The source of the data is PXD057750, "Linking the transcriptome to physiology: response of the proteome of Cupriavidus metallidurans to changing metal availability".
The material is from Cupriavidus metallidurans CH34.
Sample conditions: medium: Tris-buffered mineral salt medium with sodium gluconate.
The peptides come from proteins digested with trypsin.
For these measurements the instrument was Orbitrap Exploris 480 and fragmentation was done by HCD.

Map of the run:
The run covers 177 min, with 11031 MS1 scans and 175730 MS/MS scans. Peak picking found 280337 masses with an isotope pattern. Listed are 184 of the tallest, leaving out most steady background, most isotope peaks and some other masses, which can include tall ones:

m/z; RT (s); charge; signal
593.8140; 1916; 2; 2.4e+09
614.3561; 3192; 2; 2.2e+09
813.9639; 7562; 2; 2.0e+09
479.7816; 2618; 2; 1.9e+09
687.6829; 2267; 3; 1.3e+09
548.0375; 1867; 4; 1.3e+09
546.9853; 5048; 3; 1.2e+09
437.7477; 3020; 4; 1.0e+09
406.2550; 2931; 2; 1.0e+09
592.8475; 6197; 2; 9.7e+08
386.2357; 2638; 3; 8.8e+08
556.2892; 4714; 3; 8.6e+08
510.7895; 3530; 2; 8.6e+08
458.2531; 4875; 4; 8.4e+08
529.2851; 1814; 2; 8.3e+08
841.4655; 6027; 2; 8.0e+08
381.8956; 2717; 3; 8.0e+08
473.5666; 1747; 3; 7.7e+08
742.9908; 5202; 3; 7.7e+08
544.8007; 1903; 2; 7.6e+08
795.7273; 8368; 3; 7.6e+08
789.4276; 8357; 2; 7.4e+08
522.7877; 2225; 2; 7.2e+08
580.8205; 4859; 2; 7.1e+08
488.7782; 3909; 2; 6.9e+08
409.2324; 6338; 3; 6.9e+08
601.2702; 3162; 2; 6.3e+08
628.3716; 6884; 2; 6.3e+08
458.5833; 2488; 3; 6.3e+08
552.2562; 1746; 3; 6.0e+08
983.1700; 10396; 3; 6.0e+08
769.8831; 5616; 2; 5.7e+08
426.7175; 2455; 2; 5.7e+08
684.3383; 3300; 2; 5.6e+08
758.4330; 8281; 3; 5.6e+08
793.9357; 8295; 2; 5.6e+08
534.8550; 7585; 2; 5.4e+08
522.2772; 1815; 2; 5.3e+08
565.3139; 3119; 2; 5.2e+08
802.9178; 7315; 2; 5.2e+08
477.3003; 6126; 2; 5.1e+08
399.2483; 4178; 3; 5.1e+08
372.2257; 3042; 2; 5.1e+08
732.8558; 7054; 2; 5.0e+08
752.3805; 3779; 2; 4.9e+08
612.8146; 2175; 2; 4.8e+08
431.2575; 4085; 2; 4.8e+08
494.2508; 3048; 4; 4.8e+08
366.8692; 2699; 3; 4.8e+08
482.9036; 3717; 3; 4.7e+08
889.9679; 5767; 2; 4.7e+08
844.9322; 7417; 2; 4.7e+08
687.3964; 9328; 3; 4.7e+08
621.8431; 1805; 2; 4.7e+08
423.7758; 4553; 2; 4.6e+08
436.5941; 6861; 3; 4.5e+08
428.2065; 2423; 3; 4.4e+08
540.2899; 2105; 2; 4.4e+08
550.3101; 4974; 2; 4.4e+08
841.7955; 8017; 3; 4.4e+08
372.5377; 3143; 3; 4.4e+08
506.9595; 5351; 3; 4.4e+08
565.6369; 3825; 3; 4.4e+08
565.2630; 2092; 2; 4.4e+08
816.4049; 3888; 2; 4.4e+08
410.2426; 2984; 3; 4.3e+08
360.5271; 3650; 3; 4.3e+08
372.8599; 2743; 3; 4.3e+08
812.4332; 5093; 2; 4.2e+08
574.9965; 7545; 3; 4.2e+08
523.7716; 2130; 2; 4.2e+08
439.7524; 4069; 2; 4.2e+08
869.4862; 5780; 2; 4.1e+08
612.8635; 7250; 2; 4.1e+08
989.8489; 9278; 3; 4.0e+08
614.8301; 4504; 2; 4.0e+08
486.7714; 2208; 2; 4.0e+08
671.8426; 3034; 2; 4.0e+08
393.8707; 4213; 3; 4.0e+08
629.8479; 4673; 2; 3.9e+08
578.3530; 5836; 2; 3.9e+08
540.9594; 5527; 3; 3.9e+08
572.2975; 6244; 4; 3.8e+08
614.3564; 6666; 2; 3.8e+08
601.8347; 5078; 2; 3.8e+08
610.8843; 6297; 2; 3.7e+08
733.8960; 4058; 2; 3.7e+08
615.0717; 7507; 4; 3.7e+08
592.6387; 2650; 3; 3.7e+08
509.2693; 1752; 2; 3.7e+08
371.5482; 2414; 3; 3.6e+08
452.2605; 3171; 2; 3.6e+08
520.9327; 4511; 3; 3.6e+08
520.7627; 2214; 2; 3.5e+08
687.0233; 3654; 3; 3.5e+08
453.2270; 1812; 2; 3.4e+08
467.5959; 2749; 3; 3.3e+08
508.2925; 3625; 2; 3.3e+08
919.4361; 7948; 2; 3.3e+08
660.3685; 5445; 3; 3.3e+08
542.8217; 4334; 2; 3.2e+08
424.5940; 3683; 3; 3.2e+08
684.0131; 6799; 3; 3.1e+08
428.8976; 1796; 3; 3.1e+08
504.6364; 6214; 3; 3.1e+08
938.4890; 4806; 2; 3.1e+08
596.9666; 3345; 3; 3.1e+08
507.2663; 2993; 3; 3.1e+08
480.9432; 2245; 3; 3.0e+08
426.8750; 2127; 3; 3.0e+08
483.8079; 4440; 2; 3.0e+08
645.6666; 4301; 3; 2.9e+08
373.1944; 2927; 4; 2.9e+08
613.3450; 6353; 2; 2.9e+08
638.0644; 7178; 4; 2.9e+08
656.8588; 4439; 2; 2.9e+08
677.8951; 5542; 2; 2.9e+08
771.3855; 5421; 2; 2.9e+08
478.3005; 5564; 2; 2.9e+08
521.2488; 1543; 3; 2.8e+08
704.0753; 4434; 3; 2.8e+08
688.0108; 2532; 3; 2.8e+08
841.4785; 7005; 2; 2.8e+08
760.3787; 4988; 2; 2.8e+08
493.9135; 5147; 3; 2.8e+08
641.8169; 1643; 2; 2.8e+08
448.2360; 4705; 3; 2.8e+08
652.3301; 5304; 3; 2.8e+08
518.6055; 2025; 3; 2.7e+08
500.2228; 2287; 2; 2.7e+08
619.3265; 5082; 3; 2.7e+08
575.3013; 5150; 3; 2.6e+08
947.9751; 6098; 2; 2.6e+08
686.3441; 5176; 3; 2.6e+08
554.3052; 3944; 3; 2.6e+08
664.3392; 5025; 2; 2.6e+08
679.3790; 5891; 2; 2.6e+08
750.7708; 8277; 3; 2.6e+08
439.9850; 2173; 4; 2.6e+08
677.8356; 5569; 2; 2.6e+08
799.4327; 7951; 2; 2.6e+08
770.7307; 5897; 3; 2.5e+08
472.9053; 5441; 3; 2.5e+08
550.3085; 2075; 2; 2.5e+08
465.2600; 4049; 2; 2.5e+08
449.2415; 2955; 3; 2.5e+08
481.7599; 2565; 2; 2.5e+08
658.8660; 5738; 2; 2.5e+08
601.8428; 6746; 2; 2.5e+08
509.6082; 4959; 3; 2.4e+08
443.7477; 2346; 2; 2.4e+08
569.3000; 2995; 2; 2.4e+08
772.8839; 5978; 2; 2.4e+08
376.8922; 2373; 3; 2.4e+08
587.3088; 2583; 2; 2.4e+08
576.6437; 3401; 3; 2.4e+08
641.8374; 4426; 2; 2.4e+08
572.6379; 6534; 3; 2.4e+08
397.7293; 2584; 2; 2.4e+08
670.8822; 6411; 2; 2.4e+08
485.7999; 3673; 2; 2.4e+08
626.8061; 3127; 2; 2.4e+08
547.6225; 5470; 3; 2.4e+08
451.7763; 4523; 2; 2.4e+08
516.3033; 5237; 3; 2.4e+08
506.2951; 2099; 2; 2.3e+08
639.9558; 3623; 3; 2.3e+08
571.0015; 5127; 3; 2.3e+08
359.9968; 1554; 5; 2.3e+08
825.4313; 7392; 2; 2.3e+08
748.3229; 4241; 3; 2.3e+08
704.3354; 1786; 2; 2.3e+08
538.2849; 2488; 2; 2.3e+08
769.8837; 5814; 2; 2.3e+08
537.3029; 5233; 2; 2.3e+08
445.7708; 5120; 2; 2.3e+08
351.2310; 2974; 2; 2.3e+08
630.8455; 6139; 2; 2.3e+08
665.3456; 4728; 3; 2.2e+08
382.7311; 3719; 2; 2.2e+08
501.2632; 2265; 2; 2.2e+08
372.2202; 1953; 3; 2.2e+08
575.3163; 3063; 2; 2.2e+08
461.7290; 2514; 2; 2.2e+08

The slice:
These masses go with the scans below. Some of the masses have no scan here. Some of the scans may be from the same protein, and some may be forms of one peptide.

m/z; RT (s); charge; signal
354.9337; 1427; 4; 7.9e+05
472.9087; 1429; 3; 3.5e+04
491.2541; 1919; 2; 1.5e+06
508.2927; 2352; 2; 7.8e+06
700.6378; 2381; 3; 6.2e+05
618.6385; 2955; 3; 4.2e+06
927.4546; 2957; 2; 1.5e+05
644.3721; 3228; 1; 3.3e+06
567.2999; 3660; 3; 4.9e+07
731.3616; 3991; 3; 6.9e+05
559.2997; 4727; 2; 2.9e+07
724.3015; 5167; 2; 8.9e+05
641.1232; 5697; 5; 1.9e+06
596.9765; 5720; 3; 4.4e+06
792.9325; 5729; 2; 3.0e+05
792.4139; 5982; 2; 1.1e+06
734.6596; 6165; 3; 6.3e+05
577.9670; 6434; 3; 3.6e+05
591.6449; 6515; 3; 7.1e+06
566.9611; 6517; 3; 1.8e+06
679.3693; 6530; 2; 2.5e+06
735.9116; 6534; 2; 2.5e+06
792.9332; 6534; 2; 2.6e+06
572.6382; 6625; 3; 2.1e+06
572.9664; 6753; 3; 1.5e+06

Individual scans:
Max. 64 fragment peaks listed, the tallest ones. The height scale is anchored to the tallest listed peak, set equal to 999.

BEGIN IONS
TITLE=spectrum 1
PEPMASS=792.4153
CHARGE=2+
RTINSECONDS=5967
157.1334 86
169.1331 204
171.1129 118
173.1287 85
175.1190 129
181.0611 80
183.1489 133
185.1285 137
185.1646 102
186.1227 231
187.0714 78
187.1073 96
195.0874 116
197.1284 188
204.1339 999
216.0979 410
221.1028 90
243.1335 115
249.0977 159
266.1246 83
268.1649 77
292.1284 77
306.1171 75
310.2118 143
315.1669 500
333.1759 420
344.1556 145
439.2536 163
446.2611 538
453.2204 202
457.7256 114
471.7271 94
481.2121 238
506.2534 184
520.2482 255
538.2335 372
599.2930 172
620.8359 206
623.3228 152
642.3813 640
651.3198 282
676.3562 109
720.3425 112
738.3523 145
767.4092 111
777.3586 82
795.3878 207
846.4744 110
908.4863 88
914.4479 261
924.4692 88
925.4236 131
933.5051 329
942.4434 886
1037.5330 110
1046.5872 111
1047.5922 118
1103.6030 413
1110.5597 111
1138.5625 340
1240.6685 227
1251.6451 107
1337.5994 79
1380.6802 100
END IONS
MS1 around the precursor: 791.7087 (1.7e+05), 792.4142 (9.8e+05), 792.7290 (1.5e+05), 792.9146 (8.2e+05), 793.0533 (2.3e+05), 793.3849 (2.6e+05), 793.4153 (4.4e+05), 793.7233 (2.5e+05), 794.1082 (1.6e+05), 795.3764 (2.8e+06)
Fragment matches: none
Rank 1: not identified

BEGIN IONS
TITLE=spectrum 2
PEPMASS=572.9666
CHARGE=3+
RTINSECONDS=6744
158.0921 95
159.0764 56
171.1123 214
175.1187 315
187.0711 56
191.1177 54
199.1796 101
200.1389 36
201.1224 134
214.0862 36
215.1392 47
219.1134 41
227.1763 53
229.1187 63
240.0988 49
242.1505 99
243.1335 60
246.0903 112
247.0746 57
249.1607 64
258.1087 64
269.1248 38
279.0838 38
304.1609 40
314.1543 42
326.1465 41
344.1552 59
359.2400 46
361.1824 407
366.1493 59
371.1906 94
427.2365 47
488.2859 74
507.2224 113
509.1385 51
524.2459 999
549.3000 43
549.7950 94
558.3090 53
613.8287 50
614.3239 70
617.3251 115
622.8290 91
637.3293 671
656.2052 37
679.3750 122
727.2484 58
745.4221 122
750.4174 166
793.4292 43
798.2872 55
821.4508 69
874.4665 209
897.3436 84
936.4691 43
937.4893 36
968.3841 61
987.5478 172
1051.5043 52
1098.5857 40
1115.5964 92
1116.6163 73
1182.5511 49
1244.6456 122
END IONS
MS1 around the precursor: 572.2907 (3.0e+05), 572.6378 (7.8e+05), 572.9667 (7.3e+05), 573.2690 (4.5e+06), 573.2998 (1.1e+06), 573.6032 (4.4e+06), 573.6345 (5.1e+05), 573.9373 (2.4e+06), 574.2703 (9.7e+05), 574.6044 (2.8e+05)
Fragment matches: 175.1187 = y1, 359.2400 = y3, 488.2859 = y4, 617.3251 = y5, 745.4221 = y6, 874.4665 = y7, 987.5478 = y8, 1115.5964 = y9, 558.3090 = y9^2+, 1244.6456 = y10, 622.8290 = y10^2+, 679.3750 = y11^2+, 793.4292 = y13^2+, 247.0746 = b2, 158.0921 = y1-17, 1098.5857 = y9-17, 549.3000 = y9-18^2+, 549.7950 = y9-17^2+, 613.8287 = y10-18^2+, 614.3239 = y10-17^2+, 371.1906 = internal-IEQ
Rank 1: MN[Deamidated]IIEQIEKEEIAR, 98%
From: Large ribosomal subunit protein bL19 (rplS, Q1LQD9)

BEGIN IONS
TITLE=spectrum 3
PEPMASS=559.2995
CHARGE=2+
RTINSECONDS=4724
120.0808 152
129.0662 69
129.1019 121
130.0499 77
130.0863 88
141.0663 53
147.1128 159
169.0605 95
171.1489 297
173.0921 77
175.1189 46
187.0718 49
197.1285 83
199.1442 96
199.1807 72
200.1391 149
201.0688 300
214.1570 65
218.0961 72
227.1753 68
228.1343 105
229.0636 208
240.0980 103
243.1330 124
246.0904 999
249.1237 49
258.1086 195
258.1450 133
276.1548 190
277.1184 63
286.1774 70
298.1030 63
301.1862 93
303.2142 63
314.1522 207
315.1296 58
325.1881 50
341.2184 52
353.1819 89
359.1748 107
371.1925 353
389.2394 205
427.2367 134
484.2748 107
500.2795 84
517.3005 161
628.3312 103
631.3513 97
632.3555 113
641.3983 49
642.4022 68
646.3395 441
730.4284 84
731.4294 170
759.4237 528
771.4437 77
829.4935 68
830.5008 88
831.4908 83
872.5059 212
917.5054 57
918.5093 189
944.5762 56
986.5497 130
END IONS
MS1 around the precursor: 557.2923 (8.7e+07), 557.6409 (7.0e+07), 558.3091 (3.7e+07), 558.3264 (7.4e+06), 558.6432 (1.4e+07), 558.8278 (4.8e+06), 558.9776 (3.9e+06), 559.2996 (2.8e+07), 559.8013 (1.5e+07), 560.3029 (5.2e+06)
Fragment matches: 147.1128 = y1, 276.1548 = y2, 389.2394 = y3, 517.3005 = y4, 646.3395 = y5, 759.4237 = y6, 872.5059 = y7, 986.5497 = y8, 246.0904 = b2, 359.1748 = b3, 129.1019 = y1-18, 130.0863 = y1-17, 258.1450 = y2-18, 628.3312 = y5-18, 229.0636 = b2-17, 218.0961 = a2, 199.1807 = internal-II-28, 200.1391 = internal-NI-28, 227.1753 = internal-II, 228.1343 = internal-NI, 240.0980 = internal-EQ-18, 243.1330 = internal-IE, 258.1086 = internal-EQ, 341.2184 = internal-NII, 353.1819 = internal-IEQ-18, 371.1925 = internal-IEQ, 484.2748 = internal-IIEQ
Rank 1: MNIIEQIEK, 99%
From: Large ribosomal subunit protein bL19 (rplS, Q1LQD9)

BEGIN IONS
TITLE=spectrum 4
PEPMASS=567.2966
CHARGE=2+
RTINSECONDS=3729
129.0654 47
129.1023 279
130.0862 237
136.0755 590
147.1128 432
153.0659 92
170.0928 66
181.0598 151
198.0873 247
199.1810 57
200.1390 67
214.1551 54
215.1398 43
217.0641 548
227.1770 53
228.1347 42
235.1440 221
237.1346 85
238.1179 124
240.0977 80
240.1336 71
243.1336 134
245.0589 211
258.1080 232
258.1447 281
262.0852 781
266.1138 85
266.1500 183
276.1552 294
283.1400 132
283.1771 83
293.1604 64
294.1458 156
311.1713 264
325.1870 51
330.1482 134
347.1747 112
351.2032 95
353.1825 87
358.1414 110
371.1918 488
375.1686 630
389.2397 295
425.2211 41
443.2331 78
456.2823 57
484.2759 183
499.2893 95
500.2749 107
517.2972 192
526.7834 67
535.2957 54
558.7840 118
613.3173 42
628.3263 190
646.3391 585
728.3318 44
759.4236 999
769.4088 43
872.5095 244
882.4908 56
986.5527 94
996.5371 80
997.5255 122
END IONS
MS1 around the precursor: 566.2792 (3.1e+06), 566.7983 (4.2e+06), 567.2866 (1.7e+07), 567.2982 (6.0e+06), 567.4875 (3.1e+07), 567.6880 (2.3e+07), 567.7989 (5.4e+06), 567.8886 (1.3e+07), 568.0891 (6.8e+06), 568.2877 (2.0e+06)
Compared with scan 3, this peptide measures about 15.99 Da heavier. The peaks in common include that scan's y1, y2, y3, y4, y5, y6, y7 and y8. Shifted by that mass: scan 3's b2 to 262.0852, b3 to 375.1686.
Fragment matches: 147.1128 = y1, 276.1552 = y2, 389.2397 = y3, 517.2972 = y4, 646.3391 = y5, 759.4236 = y6, 872.5095 = y7, 986.5527 = y8, 262.0852 = b2, 375.1686 = b3, 129.1023 = y1-18, 130.0862 = y1-17, 258.1447 = y2-18, 499.2893 = y4-18, 500.2749 = y4-17, 628.3263 = y5-18, 198.0873 = b2-64, 245.0589 = b2-17, 311.1713 = b3-64, 358.1414 = b3-17, 728.3318 = b6-17, 347.1747 = a3, 535.2957 = precursor-64^2+, 558.7840 = precursor-17^2+, 199.1810 = internal-II-28, 200.1390 = internal-NI-28, 215.1398 = internal-IE-28, 227.1770 = internal-II, 228.1347 = internal-NI, 240.0977 = internal-EQ-18, 243.1336 = internal-IE, 258.1080 = internal-EQ, 353.1825 = internal-IEQ-18, 371.1918 = internal-IEQ, 484.2759 = internal-IIEQ
Rank 1: M[Oxidation]NIIEQIEK, 99%
From: Large ribosomal subunit protein bL19 (rplS, Q1LQD9)

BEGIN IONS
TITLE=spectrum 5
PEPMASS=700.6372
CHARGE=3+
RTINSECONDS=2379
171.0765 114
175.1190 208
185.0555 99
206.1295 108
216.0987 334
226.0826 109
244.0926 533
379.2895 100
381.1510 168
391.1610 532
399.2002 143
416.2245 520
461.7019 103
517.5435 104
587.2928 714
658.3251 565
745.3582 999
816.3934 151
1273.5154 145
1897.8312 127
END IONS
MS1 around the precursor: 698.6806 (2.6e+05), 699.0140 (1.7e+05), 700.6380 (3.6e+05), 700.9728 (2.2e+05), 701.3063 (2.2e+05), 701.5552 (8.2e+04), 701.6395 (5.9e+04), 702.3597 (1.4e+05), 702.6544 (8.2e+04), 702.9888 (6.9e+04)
Fragment matches: 175.1190 = y1, 416.2245 = y4, 587.2928 = y6, 658.3251 = y7, 745.3582 = y8, 816.3934 = y9, 244.0926 = b2, 391.1610 = b3, 399.2002 = y4-17, 226.0826 = b2-18, 216.0987 = a2
Rank 1: NEFYTATGGDNNASAGNPSGR, 90%
From: Lipopolysaccharide export system protein LptA (lptA, Q1LRN5)

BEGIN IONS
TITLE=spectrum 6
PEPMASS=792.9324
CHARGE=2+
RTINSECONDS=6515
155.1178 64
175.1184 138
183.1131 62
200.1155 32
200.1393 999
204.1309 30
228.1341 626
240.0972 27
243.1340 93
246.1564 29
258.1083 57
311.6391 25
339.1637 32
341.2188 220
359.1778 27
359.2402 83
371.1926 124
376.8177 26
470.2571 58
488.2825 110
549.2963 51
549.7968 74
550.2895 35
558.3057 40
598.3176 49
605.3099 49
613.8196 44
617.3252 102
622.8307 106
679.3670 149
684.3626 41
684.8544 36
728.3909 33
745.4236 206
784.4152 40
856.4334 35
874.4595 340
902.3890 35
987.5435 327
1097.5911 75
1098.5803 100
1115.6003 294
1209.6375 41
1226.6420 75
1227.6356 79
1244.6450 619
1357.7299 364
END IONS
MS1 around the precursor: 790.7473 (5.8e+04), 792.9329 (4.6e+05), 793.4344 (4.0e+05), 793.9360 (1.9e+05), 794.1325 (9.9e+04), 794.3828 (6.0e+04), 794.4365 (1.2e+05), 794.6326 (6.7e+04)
Compared with scan 2, this peptide measures about 132.03 Da lighter. The peaks in common include scan 2's y6, y7, y8, y9, y9^2+, y10, y10^2+ and y11^2+.
Fragment matches: 175.1184 = y1, 246.1564 = y2, 359.2402 = y3, 488.2825 = y4, 617.3252 = y5, 745.4236 = y6, 874.4595 = y7, 987.5435 = y8, 1115.6003 = y9, 558.3057 = y9^2+, 1244.6450 = y10, 622.8307 = y10^2+, 1357.7299 = y11, 679.3670 = y11^2+, 228.1341 = b2, 341.2188 = b3, 470.2571 = b4, 598.3176 = b5, 1097.5911 = b9, 549.2963 = b9^2+, 1226.6420 = b10, 613.8196 = b10^2+, 728.3909 = y6-17, 1098.5803 = y9-17, 549.7968 = y9-17^2+, 1227.6356 = y10-17, 605.3099 = b10-17^2+, 200.1393 = a2, 784.4152 = precursor-17^2+, 240.0972 = internal-EQ-18, 243.1340 = internal-IE, 258.1083 = internal-EQ, 371.1926 = internal-IEQ
Rank 1: NIIEQIEKEEIAR, 99%
From: Large ribosomal subunit protein bL19 (rplS, Q1LQD9)

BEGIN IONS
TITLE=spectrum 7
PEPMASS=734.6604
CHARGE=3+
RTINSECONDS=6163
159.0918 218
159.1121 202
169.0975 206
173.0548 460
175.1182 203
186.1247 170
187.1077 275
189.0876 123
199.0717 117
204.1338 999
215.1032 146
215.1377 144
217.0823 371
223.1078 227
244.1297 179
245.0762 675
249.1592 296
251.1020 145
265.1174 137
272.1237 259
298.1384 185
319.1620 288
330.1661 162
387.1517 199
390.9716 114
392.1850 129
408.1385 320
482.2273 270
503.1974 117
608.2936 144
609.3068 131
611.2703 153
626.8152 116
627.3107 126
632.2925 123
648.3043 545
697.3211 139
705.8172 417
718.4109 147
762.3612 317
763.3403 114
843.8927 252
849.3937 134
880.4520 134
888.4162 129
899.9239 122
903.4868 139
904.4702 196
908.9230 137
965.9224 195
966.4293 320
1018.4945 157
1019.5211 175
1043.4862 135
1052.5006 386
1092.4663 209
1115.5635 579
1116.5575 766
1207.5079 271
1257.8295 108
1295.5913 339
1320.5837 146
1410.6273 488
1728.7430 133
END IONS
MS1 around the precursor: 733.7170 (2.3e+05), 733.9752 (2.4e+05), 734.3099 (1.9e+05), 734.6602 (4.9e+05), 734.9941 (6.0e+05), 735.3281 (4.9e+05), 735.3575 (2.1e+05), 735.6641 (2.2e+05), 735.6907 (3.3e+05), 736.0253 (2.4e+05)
Fragment matches: 204.1338 = y2, 319.1620 = y3, 482.2273 = y4, 611.2703 = y5, 880.4520 = y7, 1052.5006 = y9, 1295.5913 = y11, 648.3043 = y11^2+, 1410.6273 = y12, 705.8172 = y12^2+, 762.3612 = y13^2+, 843.8927 = y14^2+, 965.9224 = y16^2+, 173.0548 = b2, 272.1237 = b3, 387.1517 = b4, 186.1247 = y2-18, 187.1077 = y2-17, 244.1297 = a3, 215.1032 = internal-VD, 217.0823 = internal-DE-28, 245.0762 = internal-DE, 408.1385 = internal-DEY, 159.0918 = imm. W, 966.4293 = y16^2+ iso1
Rank 1: DGVDEYIDGWGDRIEYDGK, 99%
From: Lipopolysaccharide export system protein LptA (lptA, Q1LRN5)

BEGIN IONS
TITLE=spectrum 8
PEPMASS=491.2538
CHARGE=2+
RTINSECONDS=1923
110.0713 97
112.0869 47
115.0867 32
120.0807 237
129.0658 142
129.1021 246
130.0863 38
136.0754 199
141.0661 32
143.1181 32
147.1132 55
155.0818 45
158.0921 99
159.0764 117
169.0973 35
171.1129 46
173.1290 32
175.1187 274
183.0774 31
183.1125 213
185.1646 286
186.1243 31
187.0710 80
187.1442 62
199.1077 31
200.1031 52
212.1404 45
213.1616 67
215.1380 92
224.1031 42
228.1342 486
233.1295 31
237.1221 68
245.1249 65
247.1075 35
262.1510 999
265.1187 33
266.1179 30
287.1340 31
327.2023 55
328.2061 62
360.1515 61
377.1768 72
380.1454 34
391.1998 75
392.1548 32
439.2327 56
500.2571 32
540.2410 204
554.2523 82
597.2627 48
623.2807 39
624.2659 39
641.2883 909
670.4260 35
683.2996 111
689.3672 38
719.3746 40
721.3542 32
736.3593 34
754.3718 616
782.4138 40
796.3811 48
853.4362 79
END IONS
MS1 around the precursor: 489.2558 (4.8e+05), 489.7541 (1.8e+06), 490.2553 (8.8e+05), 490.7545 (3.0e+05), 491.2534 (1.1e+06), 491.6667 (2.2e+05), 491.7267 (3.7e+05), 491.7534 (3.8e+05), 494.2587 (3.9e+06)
Fragment matches: 175.1187 = y1, 262.1510 = y2, 377.1768 = y3, 540.2410 = y4, 641.2883 = y5, 754.3718 = y6, 853.4362 = y7, 129.0658 = b2, 228.1342 = b3, 158.0921 = y1-17, 245.1249 = y2-17, 360.1515 = y3-17, 623.2807 = y5-18, 624.2659 = y5-17, 736.3593 = y6-18, 143.1181 = internal-AV-28, 171.1129 = internal-AV, 185.1646 = internal-VI-28, 187.1442 = internal-IT-28, 213.1616 = internal-VI, 215.1380 = internal-IT, 237.1221 = internal-TY-28, 247.1075 = internal-TY-18, 265.1187 = internal-TY, 380.1454 = internal-TYD, 112.0869 = imm. R-17, 136.0754 = imm. Y
Rank 1: GAVITYDSR, 99%
From: Lipopolysaccharide export system protein LptA (lptA, Q1LRN5)
Probable co-eluting peptide: DALEDTYR (2+), giving 187.0710 = b2, 439.2327 = y3, 554.2523 = y4, 683.2996 = y5, 796.3811 = y6

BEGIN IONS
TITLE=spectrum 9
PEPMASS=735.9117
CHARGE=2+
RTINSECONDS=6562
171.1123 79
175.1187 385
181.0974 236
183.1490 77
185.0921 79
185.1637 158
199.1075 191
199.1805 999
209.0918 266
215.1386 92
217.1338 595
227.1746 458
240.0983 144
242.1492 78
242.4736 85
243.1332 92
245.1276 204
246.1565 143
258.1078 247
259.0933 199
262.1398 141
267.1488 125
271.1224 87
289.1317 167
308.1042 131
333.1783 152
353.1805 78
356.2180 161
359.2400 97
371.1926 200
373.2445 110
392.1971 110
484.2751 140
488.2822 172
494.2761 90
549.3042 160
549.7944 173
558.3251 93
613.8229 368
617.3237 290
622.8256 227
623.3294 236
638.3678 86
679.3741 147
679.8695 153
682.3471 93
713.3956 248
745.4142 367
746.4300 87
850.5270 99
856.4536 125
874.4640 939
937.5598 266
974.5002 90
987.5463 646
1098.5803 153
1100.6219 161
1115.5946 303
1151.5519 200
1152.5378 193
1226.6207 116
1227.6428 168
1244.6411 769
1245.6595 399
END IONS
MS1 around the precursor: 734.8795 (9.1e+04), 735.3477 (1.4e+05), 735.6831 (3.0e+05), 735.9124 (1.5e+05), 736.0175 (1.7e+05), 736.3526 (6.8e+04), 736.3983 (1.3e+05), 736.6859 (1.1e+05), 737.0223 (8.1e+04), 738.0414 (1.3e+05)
Compared with scan 6, the neutral mass is about 114.04 Da lighter. The two peak together, so the shorter may have broken off the longer in the ion source. The peaks in common include scan 6's y5, y6, y7, y8, y9, y10, y10^2+ and y11^2+. Moved by the same mass: that scan's b3 to 227.1746 (b2 here), b4 to 356.2180 (b3 here), b5 to 484.2751 (b4 here).
Fragment matches: 175.1187 = y1, 246.1565 = y2, 359.2400 = y3, 488.2822 = y4, 617.3237 = y5, 745.4142 = y6, 874.4640 = y7, 987.5463 = y8, 494.2761 = y8^2+, 1115.5946 = y9, 1244.6411 = y10, 622.8256 = y10^2+, 679.3741 = y11^2+, 227.1746 = b2, 356.2180 = b3, 484.2751 = b4, 856.4536 = y7-18, 1098.5803 = y9-17, 549.3042 = y9-18^2+, 549.7944 = y9-17^2+, 613.8229 = y10-18^2+, 199.1805 = a2, 215.1386 = internal-IE-28, 240.0983 = internal-EQ-18, 242.1492 = internal-QI, 243.1332 = internal-IE, 258.1078 = internal-EQ, 259.0933 = internal-EE, 353.1805 = internal-IEQ-18, 371.1926 = internal-IEQ, 623.3294 = y10^2+ iso1, 679.8695 = y11^2+ iso1
Rank 1: IIEQIEKEEIAR, 99%
From: Large ribosomal subunit protein bL19 (rplS, Q1LQD9)

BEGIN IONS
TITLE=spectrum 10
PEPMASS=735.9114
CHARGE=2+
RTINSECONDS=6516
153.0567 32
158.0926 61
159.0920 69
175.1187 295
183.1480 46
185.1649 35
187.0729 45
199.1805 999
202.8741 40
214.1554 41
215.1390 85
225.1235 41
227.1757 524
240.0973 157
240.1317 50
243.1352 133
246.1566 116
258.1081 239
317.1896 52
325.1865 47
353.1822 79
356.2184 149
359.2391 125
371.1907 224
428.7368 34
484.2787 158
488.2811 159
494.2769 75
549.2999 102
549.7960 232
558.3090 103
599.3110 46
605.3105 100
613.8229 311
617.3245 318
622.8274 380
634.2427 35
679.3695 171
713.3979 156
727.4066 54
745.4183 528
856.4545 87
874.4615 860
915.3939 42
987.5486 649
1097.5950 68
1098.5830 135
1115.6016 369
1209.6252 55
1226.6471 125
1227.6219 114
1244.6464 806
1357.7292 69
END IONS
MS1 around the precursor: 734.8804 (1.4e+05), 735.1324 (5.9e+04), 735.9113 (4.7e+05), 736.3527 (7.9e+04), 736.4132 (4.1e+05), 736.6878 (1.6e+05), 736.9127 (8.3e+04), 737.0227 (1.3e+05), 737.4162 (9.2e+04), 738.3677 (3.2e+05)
The same precursor as scan 9. Recurring here: scan 9's y6, y7, y8, y8^2+, y9, y10, y10^2+ and y11^2+.
Fragment matches: 175.1187 = y1, 246.1566 = y2, 359.2391 = y3, 488.2811 = y4, 617.3245 = y5, 745.4183 = y6, 874.4615 = y7, 987.5486 = y8, 494.2769 = y8^2+, 1115.6016 = y9, 558.3090 = y9^2+, 1244.6464 = y10, 622.8274 = y10^2+, 1357.7292 = y11, 679.3695 = y11^2+, 227.1757 = b2, 356.2184 = b3, 484.2787 = b4, 158.0926 = y1-17, 599.3110 = y5-18, 856.4545 = y7-18, 1097.5950 = y9-18, 1098.5830 = y9-17, 549.2999 = y9-18^2+, 549.7960 = y9-17^2+, 1226.6471 = y10-18, 1227.6219 = y10-17, 613.8229 = y10-18^2+, 199.1805 = a2, 727.4066 = precursor-17^2+, 215.1390 = internal-IE-28, 225.1235 = internal-IE-18, 240.0973 = internal-EQ-18, 243.1352 = internal-IE, 258.1081 = internal-EQ, 353.1822 = internal-IEQ-18, 371.1907 = internal-IEQ
Rank 1: IIEQIEKEEIAR, 99%
From: Large ribosomal subunit protein bL19 (rplS, Q1LQD9)

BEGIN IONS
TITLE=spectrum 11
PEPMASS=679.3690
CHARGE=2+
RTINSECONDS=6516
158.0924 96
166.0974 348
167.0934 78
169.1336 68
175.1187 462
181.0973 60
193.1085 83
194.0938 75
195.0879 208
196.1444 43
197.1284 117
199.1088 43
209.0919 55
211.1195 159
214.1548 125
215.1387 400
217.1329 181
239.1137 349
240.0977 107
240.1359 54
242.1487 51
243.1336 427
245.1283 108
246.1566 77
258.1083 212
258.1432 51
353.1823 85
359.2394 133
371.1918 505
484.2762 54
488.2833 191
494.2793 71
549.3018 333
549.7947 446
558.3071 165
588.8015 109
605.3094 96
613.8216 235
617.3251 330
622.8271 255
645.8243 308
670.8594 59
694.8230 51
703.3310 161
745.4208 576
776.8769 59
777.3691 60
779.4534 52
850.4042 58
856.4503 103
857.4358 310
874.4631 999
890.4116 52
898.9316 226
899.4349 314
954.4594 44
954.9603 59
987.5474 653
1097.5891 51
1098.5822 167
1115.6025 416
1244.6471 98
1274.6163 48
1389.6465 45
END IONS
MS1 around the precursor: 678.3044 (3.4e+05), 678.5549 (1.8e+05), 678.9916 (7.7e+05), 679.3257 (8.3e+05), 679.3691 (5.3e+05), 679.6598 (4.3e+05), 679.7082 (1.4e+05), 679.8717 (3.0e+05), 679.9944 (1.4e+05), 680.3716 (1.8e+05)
Relative to scan 10, this peptide measures about 113.08 Da lighter. Recurring here: scan 10's y6, y7, y8, y8^2+, y9, y9^2+, y10 and y10^2+. Shifted by that mass: that scan's b3 to 243.1336 (b2 here), b4 to 371.1918 (b3 here).
Fragment matches: 175.1187 = y1, 246.1566 = y2, 359.2394 = y3, 488.2833 = y4, 617.3251 = y5, 745.4208 = y6, 874.4631 = y7, 987.5474 = y8, 494.2793 = y8^2+, 1115.6025 = y9, 558.3071 = y9^2+, 1244.6471 = y10, 622.8271 = y10^2+, 243.1336 = b2, 371.1918 = b3, 484.2762 = b4, 158.0924 = y1-17, 856.4503 = y7-18, 857.4358 = y7-17, 1097.5891 = y9-18, 1098.5822 = y9-17, 549.3018 = y9-18^2+, 549.7947 = y9-17^2+, 613.8216 = y10-18^2+, 353.1823 = b3-18, 215.1387 = a2, 670.8594 = precursor-17^2+, 214.1548 = internal-QI-28, 240.0977 = internal-EQ-18, 240.1359 = internal-EK-18, 242.1487 = internal-QI, 258.1083 = internal-EQ, 258.1432 = internal-EK
Rank 1: IEQIEKEEIAR, 99%
From: Large ribosomal subunit protein bL19 (rplS, Q1LQD9)

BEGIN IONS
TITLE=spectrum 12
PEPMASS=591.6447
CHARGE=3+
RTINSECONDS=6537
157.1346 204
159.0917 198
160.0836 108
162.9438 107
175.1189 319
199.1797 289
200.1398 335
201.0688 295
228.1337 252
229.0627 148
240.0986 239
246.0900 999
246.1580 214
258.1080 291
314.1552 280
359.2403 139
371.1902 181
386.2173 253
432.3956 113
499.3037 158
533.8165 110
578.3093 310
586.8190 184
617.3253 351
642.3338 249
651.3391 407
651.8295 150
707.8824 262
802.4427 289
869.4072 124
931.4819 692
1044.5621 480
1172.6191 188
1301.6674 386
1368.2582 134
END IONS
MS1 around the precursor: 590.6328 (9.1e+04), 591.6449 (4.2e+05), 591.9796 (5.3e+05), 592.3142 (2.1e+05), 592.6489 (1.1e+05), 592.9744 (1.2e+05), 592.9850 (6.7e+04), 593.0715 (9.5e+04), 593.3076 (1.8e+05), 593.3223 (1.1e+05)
Relative to scan 2, the neutral mass is about 56.03 Da heavier. Recurring here: that scan's y1, y3 and y5.
Fragment matches: 175.1189 = y1, 246.1580 = y2, 359.2403 = y3, 617.3253 = y5, 802.4427 = y6, 931.4819 = y7, 1044.5621 = y8, 1172.6191 = y9, 586.8190 = y9^2+, 1301.6674 = y10, 651.3391 = y10^2+, 707.8824 = y11^2+, 246.0900 = b2, 578.3093 = y9-17^2+, 642.3338 = y10-18^2+, 229.0627 = b2-17, 200.1398 = internal-NI-28, 228.1337 = internal-NI, 240.0986 = internal-EQ-18, 258.1080 = internal-EQ, 371.1902 = internal-IEQ
Rank 1: MNIIEQIEK[Carbamidomethyl]EEIAR, 90%
From: Large ribosomal subunit protein bL19 (rplS, Q1LQD9)

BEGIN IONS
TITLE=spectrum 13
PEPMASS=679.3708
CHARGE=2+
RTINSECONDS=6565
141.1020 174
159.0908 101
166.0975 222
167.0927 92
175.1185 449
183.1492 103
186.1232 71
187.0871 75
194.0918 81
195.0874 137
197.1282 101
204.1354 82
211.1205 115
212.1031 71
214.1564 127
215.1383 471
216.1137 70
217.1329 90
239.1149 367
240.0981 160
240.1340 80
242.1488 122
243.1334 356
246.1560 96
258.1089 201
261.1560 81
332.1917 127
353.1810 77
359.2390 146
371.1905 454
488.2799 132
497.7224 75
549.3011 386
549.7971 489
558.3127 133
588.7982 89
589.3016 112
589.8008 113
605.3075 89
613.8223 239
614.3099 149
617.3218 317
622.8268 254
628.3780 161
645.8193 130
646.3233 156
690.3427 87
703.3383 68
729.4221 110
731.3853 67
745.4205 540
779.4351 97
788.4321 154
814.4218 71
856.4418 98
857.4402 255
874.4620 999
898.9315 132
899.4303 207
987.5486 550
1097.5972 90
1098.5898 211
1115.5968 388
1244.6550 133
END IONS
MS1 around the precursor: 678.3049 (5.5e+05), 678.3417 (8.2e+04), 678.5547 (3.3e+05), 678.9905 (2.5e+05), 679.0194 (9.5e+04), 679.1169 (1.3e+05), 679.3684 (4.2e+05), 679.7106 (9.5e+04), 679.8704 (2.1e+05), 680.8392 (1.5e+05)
The same precursor as scan 11. Recurring here: scan 11's y5, y6, y7, y8, y9, y9^2+, y10 and y10^2+.
Fragment matches: 175.1185 = y1, 246.1560 = y2, 359.2390 = y3, 488.2799 = y4, 617.3218 = y5, 745.4205 = y6, 874.4620 = y7, 987.5486 = y8, 1115.5968 = y9, 558.3127 = y9^2+, 1244.6550 = y10, 622.8268 = y10^2+, 243.1334 = b2, 371.1905 = b3, 856.4418 = y7-18, 857.4402 = y7-17, 1097.5972 = y9-18, 1098.5898 = y9-17, 549.3011 = y9-18^2+, 549.7971 = y9-17^2+, 613.8223 = y10-18^2+, 614.3099 = y10-17^2+, 353.1810 = b3-18, 215.1383 = a2, 214.1564 = internal-QI-28, 240.0981 = internal-EQ-18, 242.1488 = internal-QI, 258.1089 = internal-EQ
Rank 1: IEQIEKEEIAR, 99%
From: Large ribosomal subunit protein bL19 (rplS, Q1LQD9)

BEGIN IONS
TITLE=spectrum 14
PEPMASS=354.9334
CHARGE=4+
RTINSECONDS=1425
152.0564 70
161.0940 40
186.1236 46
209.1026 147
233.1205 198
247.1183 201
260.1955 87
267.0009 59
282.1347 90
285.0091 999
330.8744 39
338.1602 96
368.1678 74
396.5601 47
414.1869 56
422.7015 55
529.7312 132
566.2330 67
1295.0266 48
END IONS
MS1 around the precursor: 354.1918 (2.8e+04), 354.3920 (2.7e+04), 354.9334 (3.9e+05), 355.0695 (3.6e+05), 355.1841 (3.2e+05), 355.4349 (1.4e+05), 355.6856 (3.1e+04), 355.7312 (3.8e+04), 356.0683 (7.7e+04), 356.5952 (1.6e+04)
Fragment matches: 260.1955 = y2, 209.1026 = b2, 247.1183 = b4^2+, 368.1678 = b7^2+, 529.7312 = b10^2+, 338.1602 = b3-18
Rank 1: HAFHAGNHADVLK, 90%
From: Ribosomal RNA large subunit methyltransferase J (yhiR, Q1LM59)

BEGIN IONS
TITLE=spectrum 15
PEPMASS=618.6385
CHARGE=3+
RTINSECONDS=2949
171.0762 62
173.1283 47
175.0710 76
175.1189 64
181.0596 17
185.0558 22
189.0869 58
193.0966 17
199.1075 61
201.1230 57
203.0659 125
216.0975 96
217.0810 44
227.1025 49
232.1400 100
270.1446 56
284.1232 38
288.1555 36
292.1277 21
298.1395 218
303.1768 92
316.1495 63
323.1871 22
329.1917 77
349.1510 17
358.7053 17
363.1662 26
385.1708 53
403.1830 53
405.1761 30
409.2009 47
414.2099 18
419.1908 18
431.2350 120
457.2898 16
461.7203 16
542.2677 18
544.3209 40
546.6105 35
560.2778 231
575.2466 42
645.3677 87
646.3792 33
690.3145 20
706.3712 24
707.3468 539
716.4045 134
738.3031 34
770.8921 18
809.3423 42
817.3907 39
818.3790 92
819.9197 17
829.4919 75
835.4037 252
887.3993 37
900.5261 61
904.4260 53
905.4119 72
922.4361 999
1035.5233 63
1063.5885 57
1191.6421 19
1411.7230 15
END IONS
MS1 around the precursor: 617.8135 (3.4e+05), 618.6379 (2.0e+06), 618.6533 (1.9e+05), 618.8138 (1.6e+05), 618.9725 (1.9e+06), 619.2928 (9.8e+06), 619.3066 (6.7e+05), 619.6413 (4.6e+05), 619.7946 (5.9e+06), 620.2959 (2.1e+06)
Fragment matches: 175.1189 = y1, 232.1400 = y2, 329.1917 = y3, 457.2898 = y4, 544.3209 = y5, 645.3677 = y6, 323.1871 = y6^2+, 716.4045 = y7, 358.7053 = y7^2+, 829.4919 = y8, 900.5261 = y9, 1063.5885 = y10, 1191.6421 = y11, 1411.7230 = y13, 706.3712 = y13^2+, 770.8921 = y14^2+, 546.6105 = y15^3+, 217.0810 = b2, 189.0869 = a2
Rank 1: TDPEGYQYAIATSKPGR, 99%
From: Lipopolysaccharide export system protein LptA (lptA, Q1LRN5)
Probable co-eluting peptide: DSISQFEQAGR (2+), giving 203.0659 = b2, 303.1768 = y3, 316.1495 = b3, 403.1830 = b4, 431.2350 = y4, 560.2778 = y5, 707.3468 = y6, 835.4037 = y7, 922.4361 = y8, 1035.5233 = y9

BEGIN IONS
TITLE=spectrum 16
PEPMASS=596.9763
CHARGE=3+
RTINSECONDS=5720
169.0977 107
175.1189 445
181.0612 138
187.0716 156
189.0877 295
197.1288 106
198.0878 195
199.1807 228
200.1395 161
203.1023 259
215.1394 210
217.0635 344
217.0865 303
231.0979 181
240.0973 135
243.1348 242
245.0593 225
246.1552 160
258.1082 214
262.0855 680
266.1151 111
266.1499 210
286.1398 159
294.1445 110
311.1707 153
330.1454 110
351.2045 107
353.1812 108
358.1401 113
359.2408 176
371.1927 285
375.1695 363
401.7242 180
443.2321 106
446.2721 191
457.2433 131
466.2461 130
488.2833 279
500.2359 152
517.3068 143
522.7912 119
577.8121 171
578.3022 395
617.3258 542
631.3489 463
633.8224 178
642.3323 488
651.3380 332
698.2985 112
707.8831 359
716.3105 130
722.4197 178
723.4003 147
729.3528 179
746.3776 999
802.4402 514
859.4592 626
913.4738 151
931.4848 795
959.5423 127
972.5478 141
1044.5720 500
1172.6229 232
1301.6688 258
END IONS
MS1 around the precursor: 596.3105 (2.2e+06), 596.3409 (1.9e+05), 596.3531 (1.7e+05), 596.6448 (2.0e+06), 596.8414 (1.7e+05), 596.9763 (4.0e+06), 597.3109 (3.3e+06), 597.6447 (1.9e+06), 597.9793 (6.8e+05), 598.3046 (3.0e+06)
Against scan 12, the neutral mass is about 15.99 Da heavier. Shared peaks include scan 12's y5, y6, y7, y8, y9, y10, y10^2+ and y11^2+. Moved by the same mass: scan 12's b2 to 262.0855.
Fragment matches: 175.1189 = y1, 246.1552 = y2, 359.2408 = y3, 488.2833 = y4, 617.3258 = y5, 802.4402 = y6, 401.7242 = y6^2+, 931.4848 = y7, 466.2461 = y7^2+, 1044.5720 = y8, 522.7912 = y8^2+, 1172.6229 = y9, 1301.6688 = y10, 651.3380 = y10^2+, 707.8831 = y11^2+, 262.0855 = b2, 375.1695 = b3, 913.4738 = y7-18, 457.2433 = y7-18^2+, 577.8121 = y9-18^2+, 578.3022 = y9-17^2+, 642.3323 = y10-18^2+, 198.0878 = b2-64, 245.0593 = b2-17, 311.1707 = b3-64, 358.1401 = b3-17, 215.1394 = internal-IE-28, 240.0973 = internal-EQ-18, 243.1348 = internal-IE, 258.1082 = internal-EQ, 353.1812 = internal-IEQ-18, 371.1927 = internal-IEQ, 500.2359 = internal-EQIE
Rank 1: M[Oxidation]NIIEQIEK[Carbamidomethyl]EEIAR, 90%
From: Large ribosomal subunit protein bL19 (rplS, Q1LQD9)

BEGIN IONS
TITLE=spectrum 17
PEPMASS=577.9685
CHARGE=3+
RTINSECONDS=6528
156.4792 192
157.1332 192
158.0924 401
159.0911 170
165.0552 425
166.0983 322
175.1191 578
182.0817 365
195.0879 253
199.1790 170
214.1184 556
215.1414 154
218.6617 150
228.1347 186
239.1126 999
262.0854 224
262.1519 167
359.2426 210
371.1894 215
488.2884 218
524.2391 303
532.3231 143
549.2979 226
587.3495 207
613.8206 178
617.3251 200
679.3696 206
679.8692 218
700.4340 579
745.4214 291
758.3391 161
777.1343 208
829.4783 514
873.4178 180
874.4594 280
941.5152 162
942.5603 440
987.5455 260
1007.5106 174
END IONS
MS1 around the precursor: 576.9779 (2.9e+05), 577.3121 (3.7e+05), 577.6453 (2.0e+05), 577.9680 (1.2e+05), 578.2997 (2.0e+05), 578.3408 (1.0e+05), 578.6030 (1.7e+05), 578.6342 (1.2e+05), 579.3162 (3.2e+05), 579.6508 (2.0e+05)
Against scan 16, this peptide measures about 57.02 Da lighter. The peaks in common include that scan's b2, y1, y3 and y5. Shifted by that mass, divided by the ion's charge: scan 16's y6 to 745.4214, y7 to 874.4594, y8 to 987.5455, y11^2+ to 679.3696.
Fragment matches: 175.1191 = y1, 359.2426 = y3, 617.3251 = y5, 745.4214 = y6, 874.4594 = y7, 987.5455 = y8, 679.3696 = y11^2+, 262.0854 = b2, 158.0924 = y1-17, 549.2979 = y9-18^2+, 613.8206 = y10-18^2+, 371.1894 = internal-IEQ, 679.8692 = y11^2+ iso1
Rank 1: M[Oxidation]NIIEQIEKEEIAR, 99%
From: Large ribosomal subunit protein bL19 (rplS, Q1LQD9)

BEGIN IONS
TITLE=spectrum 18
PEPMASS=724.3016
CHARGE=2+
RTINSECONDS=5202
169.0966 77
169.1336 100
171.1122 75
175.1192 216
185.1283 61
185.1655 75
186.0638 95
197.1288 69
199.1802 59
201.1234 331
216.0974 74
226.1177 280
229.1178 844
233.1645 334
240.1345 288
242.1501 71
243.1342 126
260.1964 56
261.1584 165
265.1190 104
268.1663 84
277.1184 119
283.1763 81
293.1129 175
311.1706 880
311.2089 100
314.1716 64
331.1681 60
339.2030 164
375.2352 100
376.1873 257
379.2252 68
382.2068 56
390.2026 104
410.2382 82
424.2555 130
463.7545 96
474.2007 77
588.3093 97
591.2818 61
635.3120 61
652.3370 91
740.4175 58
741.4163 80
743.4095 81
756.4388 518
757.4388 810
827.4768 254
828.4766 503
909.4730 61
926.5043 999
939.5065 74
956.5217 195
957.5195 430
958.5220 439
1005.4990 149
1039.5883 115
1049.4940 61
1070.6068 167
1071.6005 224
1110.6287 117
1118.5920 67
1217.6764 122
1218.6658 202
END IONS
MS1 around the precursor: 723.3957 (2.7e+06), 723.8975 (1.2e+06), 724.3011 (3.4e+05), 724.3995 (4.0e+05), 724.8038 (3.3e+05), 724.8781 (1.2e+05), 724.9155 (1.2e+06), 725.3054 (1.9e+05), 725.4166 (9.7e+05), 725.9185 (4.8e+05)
Fragment matches: none
Rank 1: no confident match
Some peaks fit a peptide that may have been co-isolated: VEFLEAPQGVTVR (2+), giving 175.1192 = y1, 229.1178 = b2, 375.2352 = y3, 376.1873 = b3, 756.4388 = y7, 827.4768 = y8, 956.5217 = y9

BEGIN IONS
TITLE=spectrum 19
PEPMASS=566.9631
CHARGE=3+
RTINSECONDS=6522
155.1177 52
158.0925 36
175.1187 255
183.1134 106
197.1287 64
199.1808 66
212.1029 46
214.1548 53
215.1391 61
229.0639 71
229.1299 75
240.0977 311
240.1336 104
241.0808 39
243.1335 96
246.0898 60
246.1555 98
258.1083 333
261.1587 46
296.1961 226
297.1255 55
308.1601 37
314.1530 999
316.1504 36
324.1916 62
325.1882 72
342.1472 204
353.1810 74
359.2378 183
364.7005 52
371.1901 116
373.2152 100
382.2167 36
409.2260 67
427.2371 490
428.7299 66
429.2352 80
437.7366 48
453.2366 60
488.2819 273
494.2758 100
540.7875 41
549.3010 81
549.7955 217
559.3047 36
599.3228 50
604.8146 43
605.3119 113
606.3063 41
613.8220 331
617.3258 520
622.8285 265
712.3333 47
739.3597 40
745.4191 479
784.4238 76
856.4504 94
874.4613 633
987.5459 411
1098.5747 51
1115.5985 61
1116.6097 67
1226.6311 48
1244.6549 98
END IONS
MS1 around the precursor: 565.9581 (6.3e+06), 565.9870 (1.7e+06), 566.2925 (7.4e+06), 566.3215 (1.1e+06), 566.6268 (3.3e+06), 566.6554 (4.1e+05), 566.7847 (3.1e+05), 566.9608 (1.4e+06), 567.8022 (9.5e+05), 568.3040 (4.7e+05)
Relative to scan 12, this peptide measures about 74.04 Da lighter. Shared peaks include that scan's y1, y2, y3 and y5.
Fragment matches: 175.1187 = y1, 246.1555 = y2, 359.2378 = y3, 488.2819 = y4, 617.3258 = y5, 745.4191 = y6, 373.2152 = y6^2+, 874.4613 = y7, 437.7366 = y7^2+, 987.5459 = y8, 494.2758 = y8^2+, 1115.5985 = y9, 1244.6549 = y10, 622.8285 = y10^2+, 784.4238 = y13^2+, 229.0639 = b2, 342.1472 = b3, 712.3333 = b6, 606.3063 = b10^2+, 158.0925 = y1-17, 229.1299 = y2-17, 364.7005 = y6-17^2+, 856.4504 = y7-18, 428.7299 = y7-18^2+, 1098.5747 = y9-17, 549.3010 = y9-18^2+, 549.7955 = y9-17^2+, 1226.6311 = y10-18, 613.8220 = y10-18^2+, 314.1530 = a3, 215.1391 = internal-IE-28, 240.0977 = internal-EQ-18, 243.1335 = internal-IE, 258.1083 = internal-EQ, 324.1916 = internal-N[Ammonia-loss]II, 353.1810 = internal-IEQ-18, 371.1901 = internal-IEQ, 453.2366 = internal-N[Ammonia-loss]IIE, 1116.6097 = y9 iso1
Rank 1: MN[Ammonia-loss]IIEQIEKEEIAR, 65% or none of these, 35%
From: Large ribosomal subunit protein bL19 (rplS, Q1LQD9), if the peptide is right

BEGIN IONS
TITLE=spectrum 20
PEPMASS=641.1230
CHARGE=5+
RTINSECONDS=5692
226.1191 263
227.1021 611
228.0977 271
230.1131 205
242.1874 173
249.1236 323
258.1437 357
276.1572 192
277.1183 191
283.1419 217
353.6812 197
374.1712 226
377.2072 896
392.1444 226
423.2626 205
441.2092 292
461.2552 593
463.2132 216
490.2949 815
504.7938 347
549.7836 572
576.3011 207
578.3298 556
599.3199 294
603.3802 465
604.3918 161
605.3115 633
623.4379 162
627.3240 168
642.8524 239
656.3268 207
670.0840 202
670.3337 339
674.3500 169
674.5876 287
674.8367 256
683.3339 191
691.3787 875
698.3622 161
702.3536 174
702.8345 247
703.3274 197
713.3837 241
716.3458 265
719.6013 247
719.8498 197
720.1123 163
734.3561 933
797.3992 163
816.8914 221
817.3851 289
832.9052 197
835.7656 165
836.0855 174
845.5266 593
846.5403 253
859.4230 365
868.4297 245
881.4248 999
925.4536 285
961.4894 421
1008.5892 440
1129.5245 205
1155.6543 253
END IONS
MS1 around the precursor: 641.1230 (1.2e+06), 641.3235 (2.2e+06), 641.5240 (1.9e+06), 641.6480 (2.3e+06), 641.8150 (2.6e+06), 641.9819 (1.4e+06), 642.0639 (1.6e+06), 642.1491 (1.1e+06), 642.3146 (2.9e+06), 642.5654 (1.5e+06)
Fragment matches: none
Rank 1: no reliable match

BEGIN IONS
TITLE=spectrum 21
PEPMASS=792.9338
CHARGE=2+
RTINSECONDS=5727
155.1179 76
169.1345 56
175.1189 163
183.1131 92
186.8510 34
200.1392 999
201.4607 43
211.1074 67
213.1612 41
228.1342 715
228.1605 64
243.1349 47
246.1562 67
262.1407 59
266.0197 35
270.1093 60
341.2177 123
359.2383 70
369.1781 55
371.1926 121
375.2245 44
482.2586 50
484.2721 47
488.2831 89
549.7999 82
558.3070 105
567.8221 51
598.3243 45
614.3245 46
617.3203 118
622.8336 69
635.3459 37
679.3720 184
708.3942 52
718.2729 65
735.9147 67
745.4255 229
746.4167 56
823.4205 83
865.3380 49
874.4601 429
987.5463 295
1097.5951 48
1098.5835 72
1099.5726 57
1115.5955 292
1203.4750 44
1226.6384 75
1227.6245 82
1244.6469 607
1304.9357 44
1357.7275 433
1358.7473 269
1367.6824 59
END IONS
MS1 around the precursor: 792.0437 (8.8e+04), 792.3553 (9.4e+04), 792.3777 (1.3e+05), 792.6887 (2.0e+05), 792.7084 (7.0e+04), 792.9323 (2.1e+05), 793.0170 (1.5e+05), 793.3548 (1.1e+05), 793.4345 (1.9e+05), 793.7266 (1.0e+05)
The same precursor as scan 6, but 13 min earlier. The peaks in common include that scan's y7, y8, y9, y9^2+, y10, y10^2+, y11 and y11^2+.
Fragment matches: 175.1189 = y1, 246.1562 = y2, 359.2383 = y3, 488.2831 = y4, 617.3203 = y5, 745.4255 = y6, 874.4601 = y7, 987.5463 = y8, 1115.5955 = y9, 558.3070 = y9^2+, 1244.6469 = y10, 622.8336 = y10^2+, 1357.7275 = y11, 679.3720 = y11^2+, 735.9147 = y12^2+, 228.1342 = b2, 341.2177 = b3, 598.3243 = b5, 1097.5951 = b9, 1226.6384 = b10, 1098.5835 = y9-17, 549.7999 = y9-17^2+, 1227.6245 = y10-17, 614.3245 = y10-17^2+, 211.1074 = b2-17, 823.4205 = b7-17, 200.1392 = a2, 243.1349 = internal-IE, 371.1926 = internal-IEQ
Rank 1: NIIEQIEKEEIAR, 99%
From: Large ribosomal subunit protein bL19 (rplS, Q1LQD9)

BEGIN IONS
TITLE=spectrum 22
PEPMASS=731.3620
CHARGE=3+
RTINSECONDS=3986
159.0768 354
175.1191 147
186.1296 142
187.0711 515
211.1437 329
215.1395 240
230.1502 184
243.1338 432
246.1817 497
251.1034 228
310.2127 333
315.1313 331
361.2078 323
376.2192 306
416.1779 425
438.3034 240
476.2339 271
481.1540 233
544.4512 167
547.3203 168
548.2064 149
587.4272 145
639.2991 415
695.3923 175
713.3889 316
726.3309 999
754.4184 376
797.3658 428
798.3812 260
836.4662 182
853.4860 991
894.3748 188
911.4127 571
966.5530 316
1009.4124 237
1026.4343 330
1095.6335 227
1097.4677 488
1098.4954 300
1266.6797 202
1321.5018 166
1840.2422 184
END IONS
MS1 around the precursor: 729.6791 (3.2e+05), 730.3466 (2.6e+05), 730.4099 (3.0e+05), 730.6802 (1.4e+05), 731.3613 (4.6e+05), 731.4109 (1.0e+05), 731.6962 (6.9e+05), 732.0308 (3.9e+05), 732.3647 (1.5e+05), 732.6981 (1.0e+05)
Fragment matches: 246.1817 = y2, 361.2078 = y3, 476.2339 = y4, 639.2991 = y5, 726.3309 = y6, 797.3658 = y7, 911.4127 = y8, 1026.4343 = y9, 1097.4677 = y10, 187.0711 = b2, 315.1313 = b3, 416.1779 = b4, 754.4184 = b7, 853.4860 = b8, 966.5530 = b9, 894.3748 = y8-17, 1009.4124 = y9-17, 836.4662 = b8-17, 159.0768 = a2, 211.1437 = internal-PL, 215.1395 = internal-LE-28, 230.1502 = internal-TK, 243.1338 = internal-LE, 251.1034 = internal-SY, 310.2127 = internal-PLV, 481.1540 = internal-SYDD
Rank 1: ADQTKPLVLEADNASYDDVK, 99%
From: Lipopolysaccharide export system protein LptA (lptA, Q1LRN5)

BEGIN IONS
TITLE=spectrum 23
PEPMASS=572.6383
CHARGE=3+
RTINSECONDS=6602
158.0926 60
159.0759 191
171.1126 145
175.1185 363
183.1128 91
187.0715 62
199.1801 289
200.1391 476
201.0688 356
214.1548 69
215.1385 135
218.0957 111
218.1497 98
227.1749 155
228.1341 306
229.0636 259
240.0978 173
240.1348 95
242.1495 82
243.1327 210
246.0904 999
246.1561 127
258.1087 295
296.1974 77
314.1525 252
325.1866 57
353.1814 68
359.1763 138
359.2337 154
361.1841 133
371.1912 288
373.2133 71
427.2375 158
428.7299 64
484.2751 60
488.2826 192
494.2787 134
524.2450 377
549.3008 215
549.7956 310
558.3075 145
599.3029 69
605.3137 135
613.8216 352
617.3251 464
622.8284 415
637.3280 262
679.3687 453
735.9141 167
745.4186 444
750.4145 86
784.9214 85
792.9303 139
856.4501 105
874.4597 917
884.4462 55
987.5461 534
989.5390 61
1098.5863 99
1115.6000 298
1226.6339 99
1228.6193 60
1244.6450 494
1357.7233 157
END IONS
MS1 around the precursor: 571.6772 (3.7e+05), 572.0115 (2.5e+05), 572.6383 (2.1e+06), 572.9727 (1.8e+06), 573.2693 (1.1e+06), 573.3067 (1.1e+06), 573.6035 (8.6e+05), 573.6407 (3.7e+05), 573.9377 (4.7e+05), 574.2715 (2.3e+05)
Compared with scan 12, this peptide measures about 57.02 Da lighter. The peaks in common include scan 12's b2, y1, y2, y3 and y5. Shifted by that mass, divided by the ion's charge: scan 12's y6 to 745.4186, y7 to 874.4597, y8 to 987.5461, y9 to 1115.6000, y9^2+ to 558.3075.
Fragment matches: 175.1185 = y1, 246.1561 = y2, 359.2337 = y3, 488.2826 = y4, 617.3251 = y5, 745.4186 = y6, 373.2133 = y6^2+, 874.4597 = y7, 987.5461 = y8, 494.2787 = y8^2+, 1115.6000 = y9, 558.3075 = y9^2+, 1244.6450 = y10, 622.8284 = y10^2+, 1357.7233 = y11, 679.3687 = y11^2+, 735.9141 = y12^2+, 792.9303 = y13^2+, 246.0904 = b2, 359.1763 = b3, 1228.6193 = b10, 158.0926 = y1-17, 856.4501 = y7-18, 428.7299 = y7-18^2+, 1098.5863 = y9-17, 549.3008 = y9-18^2+, 549.7956 = y9-17^2+, 1226.6339 = y10-18, 613.8216 = y10-18^2+, 229.0636 = b2-17, 218.0957 = a2, 199.1801 = internal-II-28, 200.1391 = internal-NI-28, 215.1385 = internal-IE-28, 227.1749 = internal-II, 228.1341 = internal-NI, 240.0978 = internal-EQ-18, 243.1327 = internal-IE, 258.1087 = internal-EQ, 353.1814 = internal-IEQ-18, 371.1912 = internal-IEQ, 484.2751 = internal-IIEQ
Rank 1: MNIIEQIEKEEIAR, 99%
From: Large ribosomal subunit protein bL19 (rplS, Q1LQD9)
Probable co-eluting peptide: AVAFM[Oxidation]MDDALLYGER (3+), giving 171.1126 = b2, 242.1495 = b3, 361.1841 = y3, 524.2450 = y4, 637.3280 = y5, 750.4145 = y6

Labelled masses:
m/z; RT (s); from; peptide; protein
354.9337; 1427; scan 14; HAFHAGNHADVLK; yhiR
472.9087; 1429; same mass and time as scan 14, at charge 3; HAFHAGNHADVLK; yhiR
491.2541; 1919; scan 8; GAVITYDSR; lptA
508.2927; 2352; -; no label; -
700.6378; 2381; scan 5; NEFYTATGGDNNASAGNPSGR; lptA
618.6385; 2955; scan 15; TDPEGYQYAIATSKPGR; lptA
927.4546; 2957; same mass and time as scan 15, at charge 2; TDPEGYQYAIATSKPGR; lptA
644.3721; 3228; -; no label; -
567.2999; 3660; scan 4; M[Oxidation]NIIEQIEK; rplS
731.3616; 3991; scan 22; ADQTKPLVLEADNASYDDVK; lptA
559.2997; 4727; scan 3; MNIIEQIEK; rplS
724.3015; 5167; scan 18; no label; -
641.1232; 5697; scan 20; no label; -
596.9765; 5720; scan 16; M[Oxidation]NIIEQIEK[Carbamidomethyl]EEIAR; rplS
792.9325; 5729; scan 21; NIIEQIEKEEIAR; rplS
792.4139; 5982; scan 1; no label; -
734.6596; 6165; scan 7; DGVDEYIDGWGDRIEYDGK; lptA
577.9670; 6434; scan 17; M[Oxidation]NIIEQIEKEEIAR; rplS
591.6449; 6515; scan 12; MNIIEQIEK[Carbamidomethyl]EEIAR; rplS
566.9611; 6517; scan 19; MN[Ammonia-loss]IIEQIEKEEIAR (uncertain); rplS, if the peptide is right
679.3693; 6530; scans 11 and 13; IEQIEKEEIAR; rplS
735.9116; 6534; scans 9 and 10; IIEQIEKEEIAR; rplS
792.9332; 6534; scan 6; NIIEQIEKEEIAR; rplS
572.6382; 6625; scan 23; MNIIEQIEKEEIAR; rplS
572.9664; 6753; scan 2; MN[Deamidated]IIEQIEKEEIAR; rplS

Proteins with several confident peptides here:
- Scans 2, 3, 4, 6, 9, 10, 11, 12, 13, 16, 17, 21 and 23: 5 peptides of Large ribosomal subunit protein bL19 (rplS, Q1LQD9). These scans cover residues 1-14 of its 130 residues. Scan 19 may belong here too.
- Scans 5, 7, 8, 15 and 22: 5 peptides of Lipopolysaccharide export system protein LptA (lptA, Q1LRN5). These scans cover residues 37-56, 83-99, 108-126 and 154-183 of its 214 residues.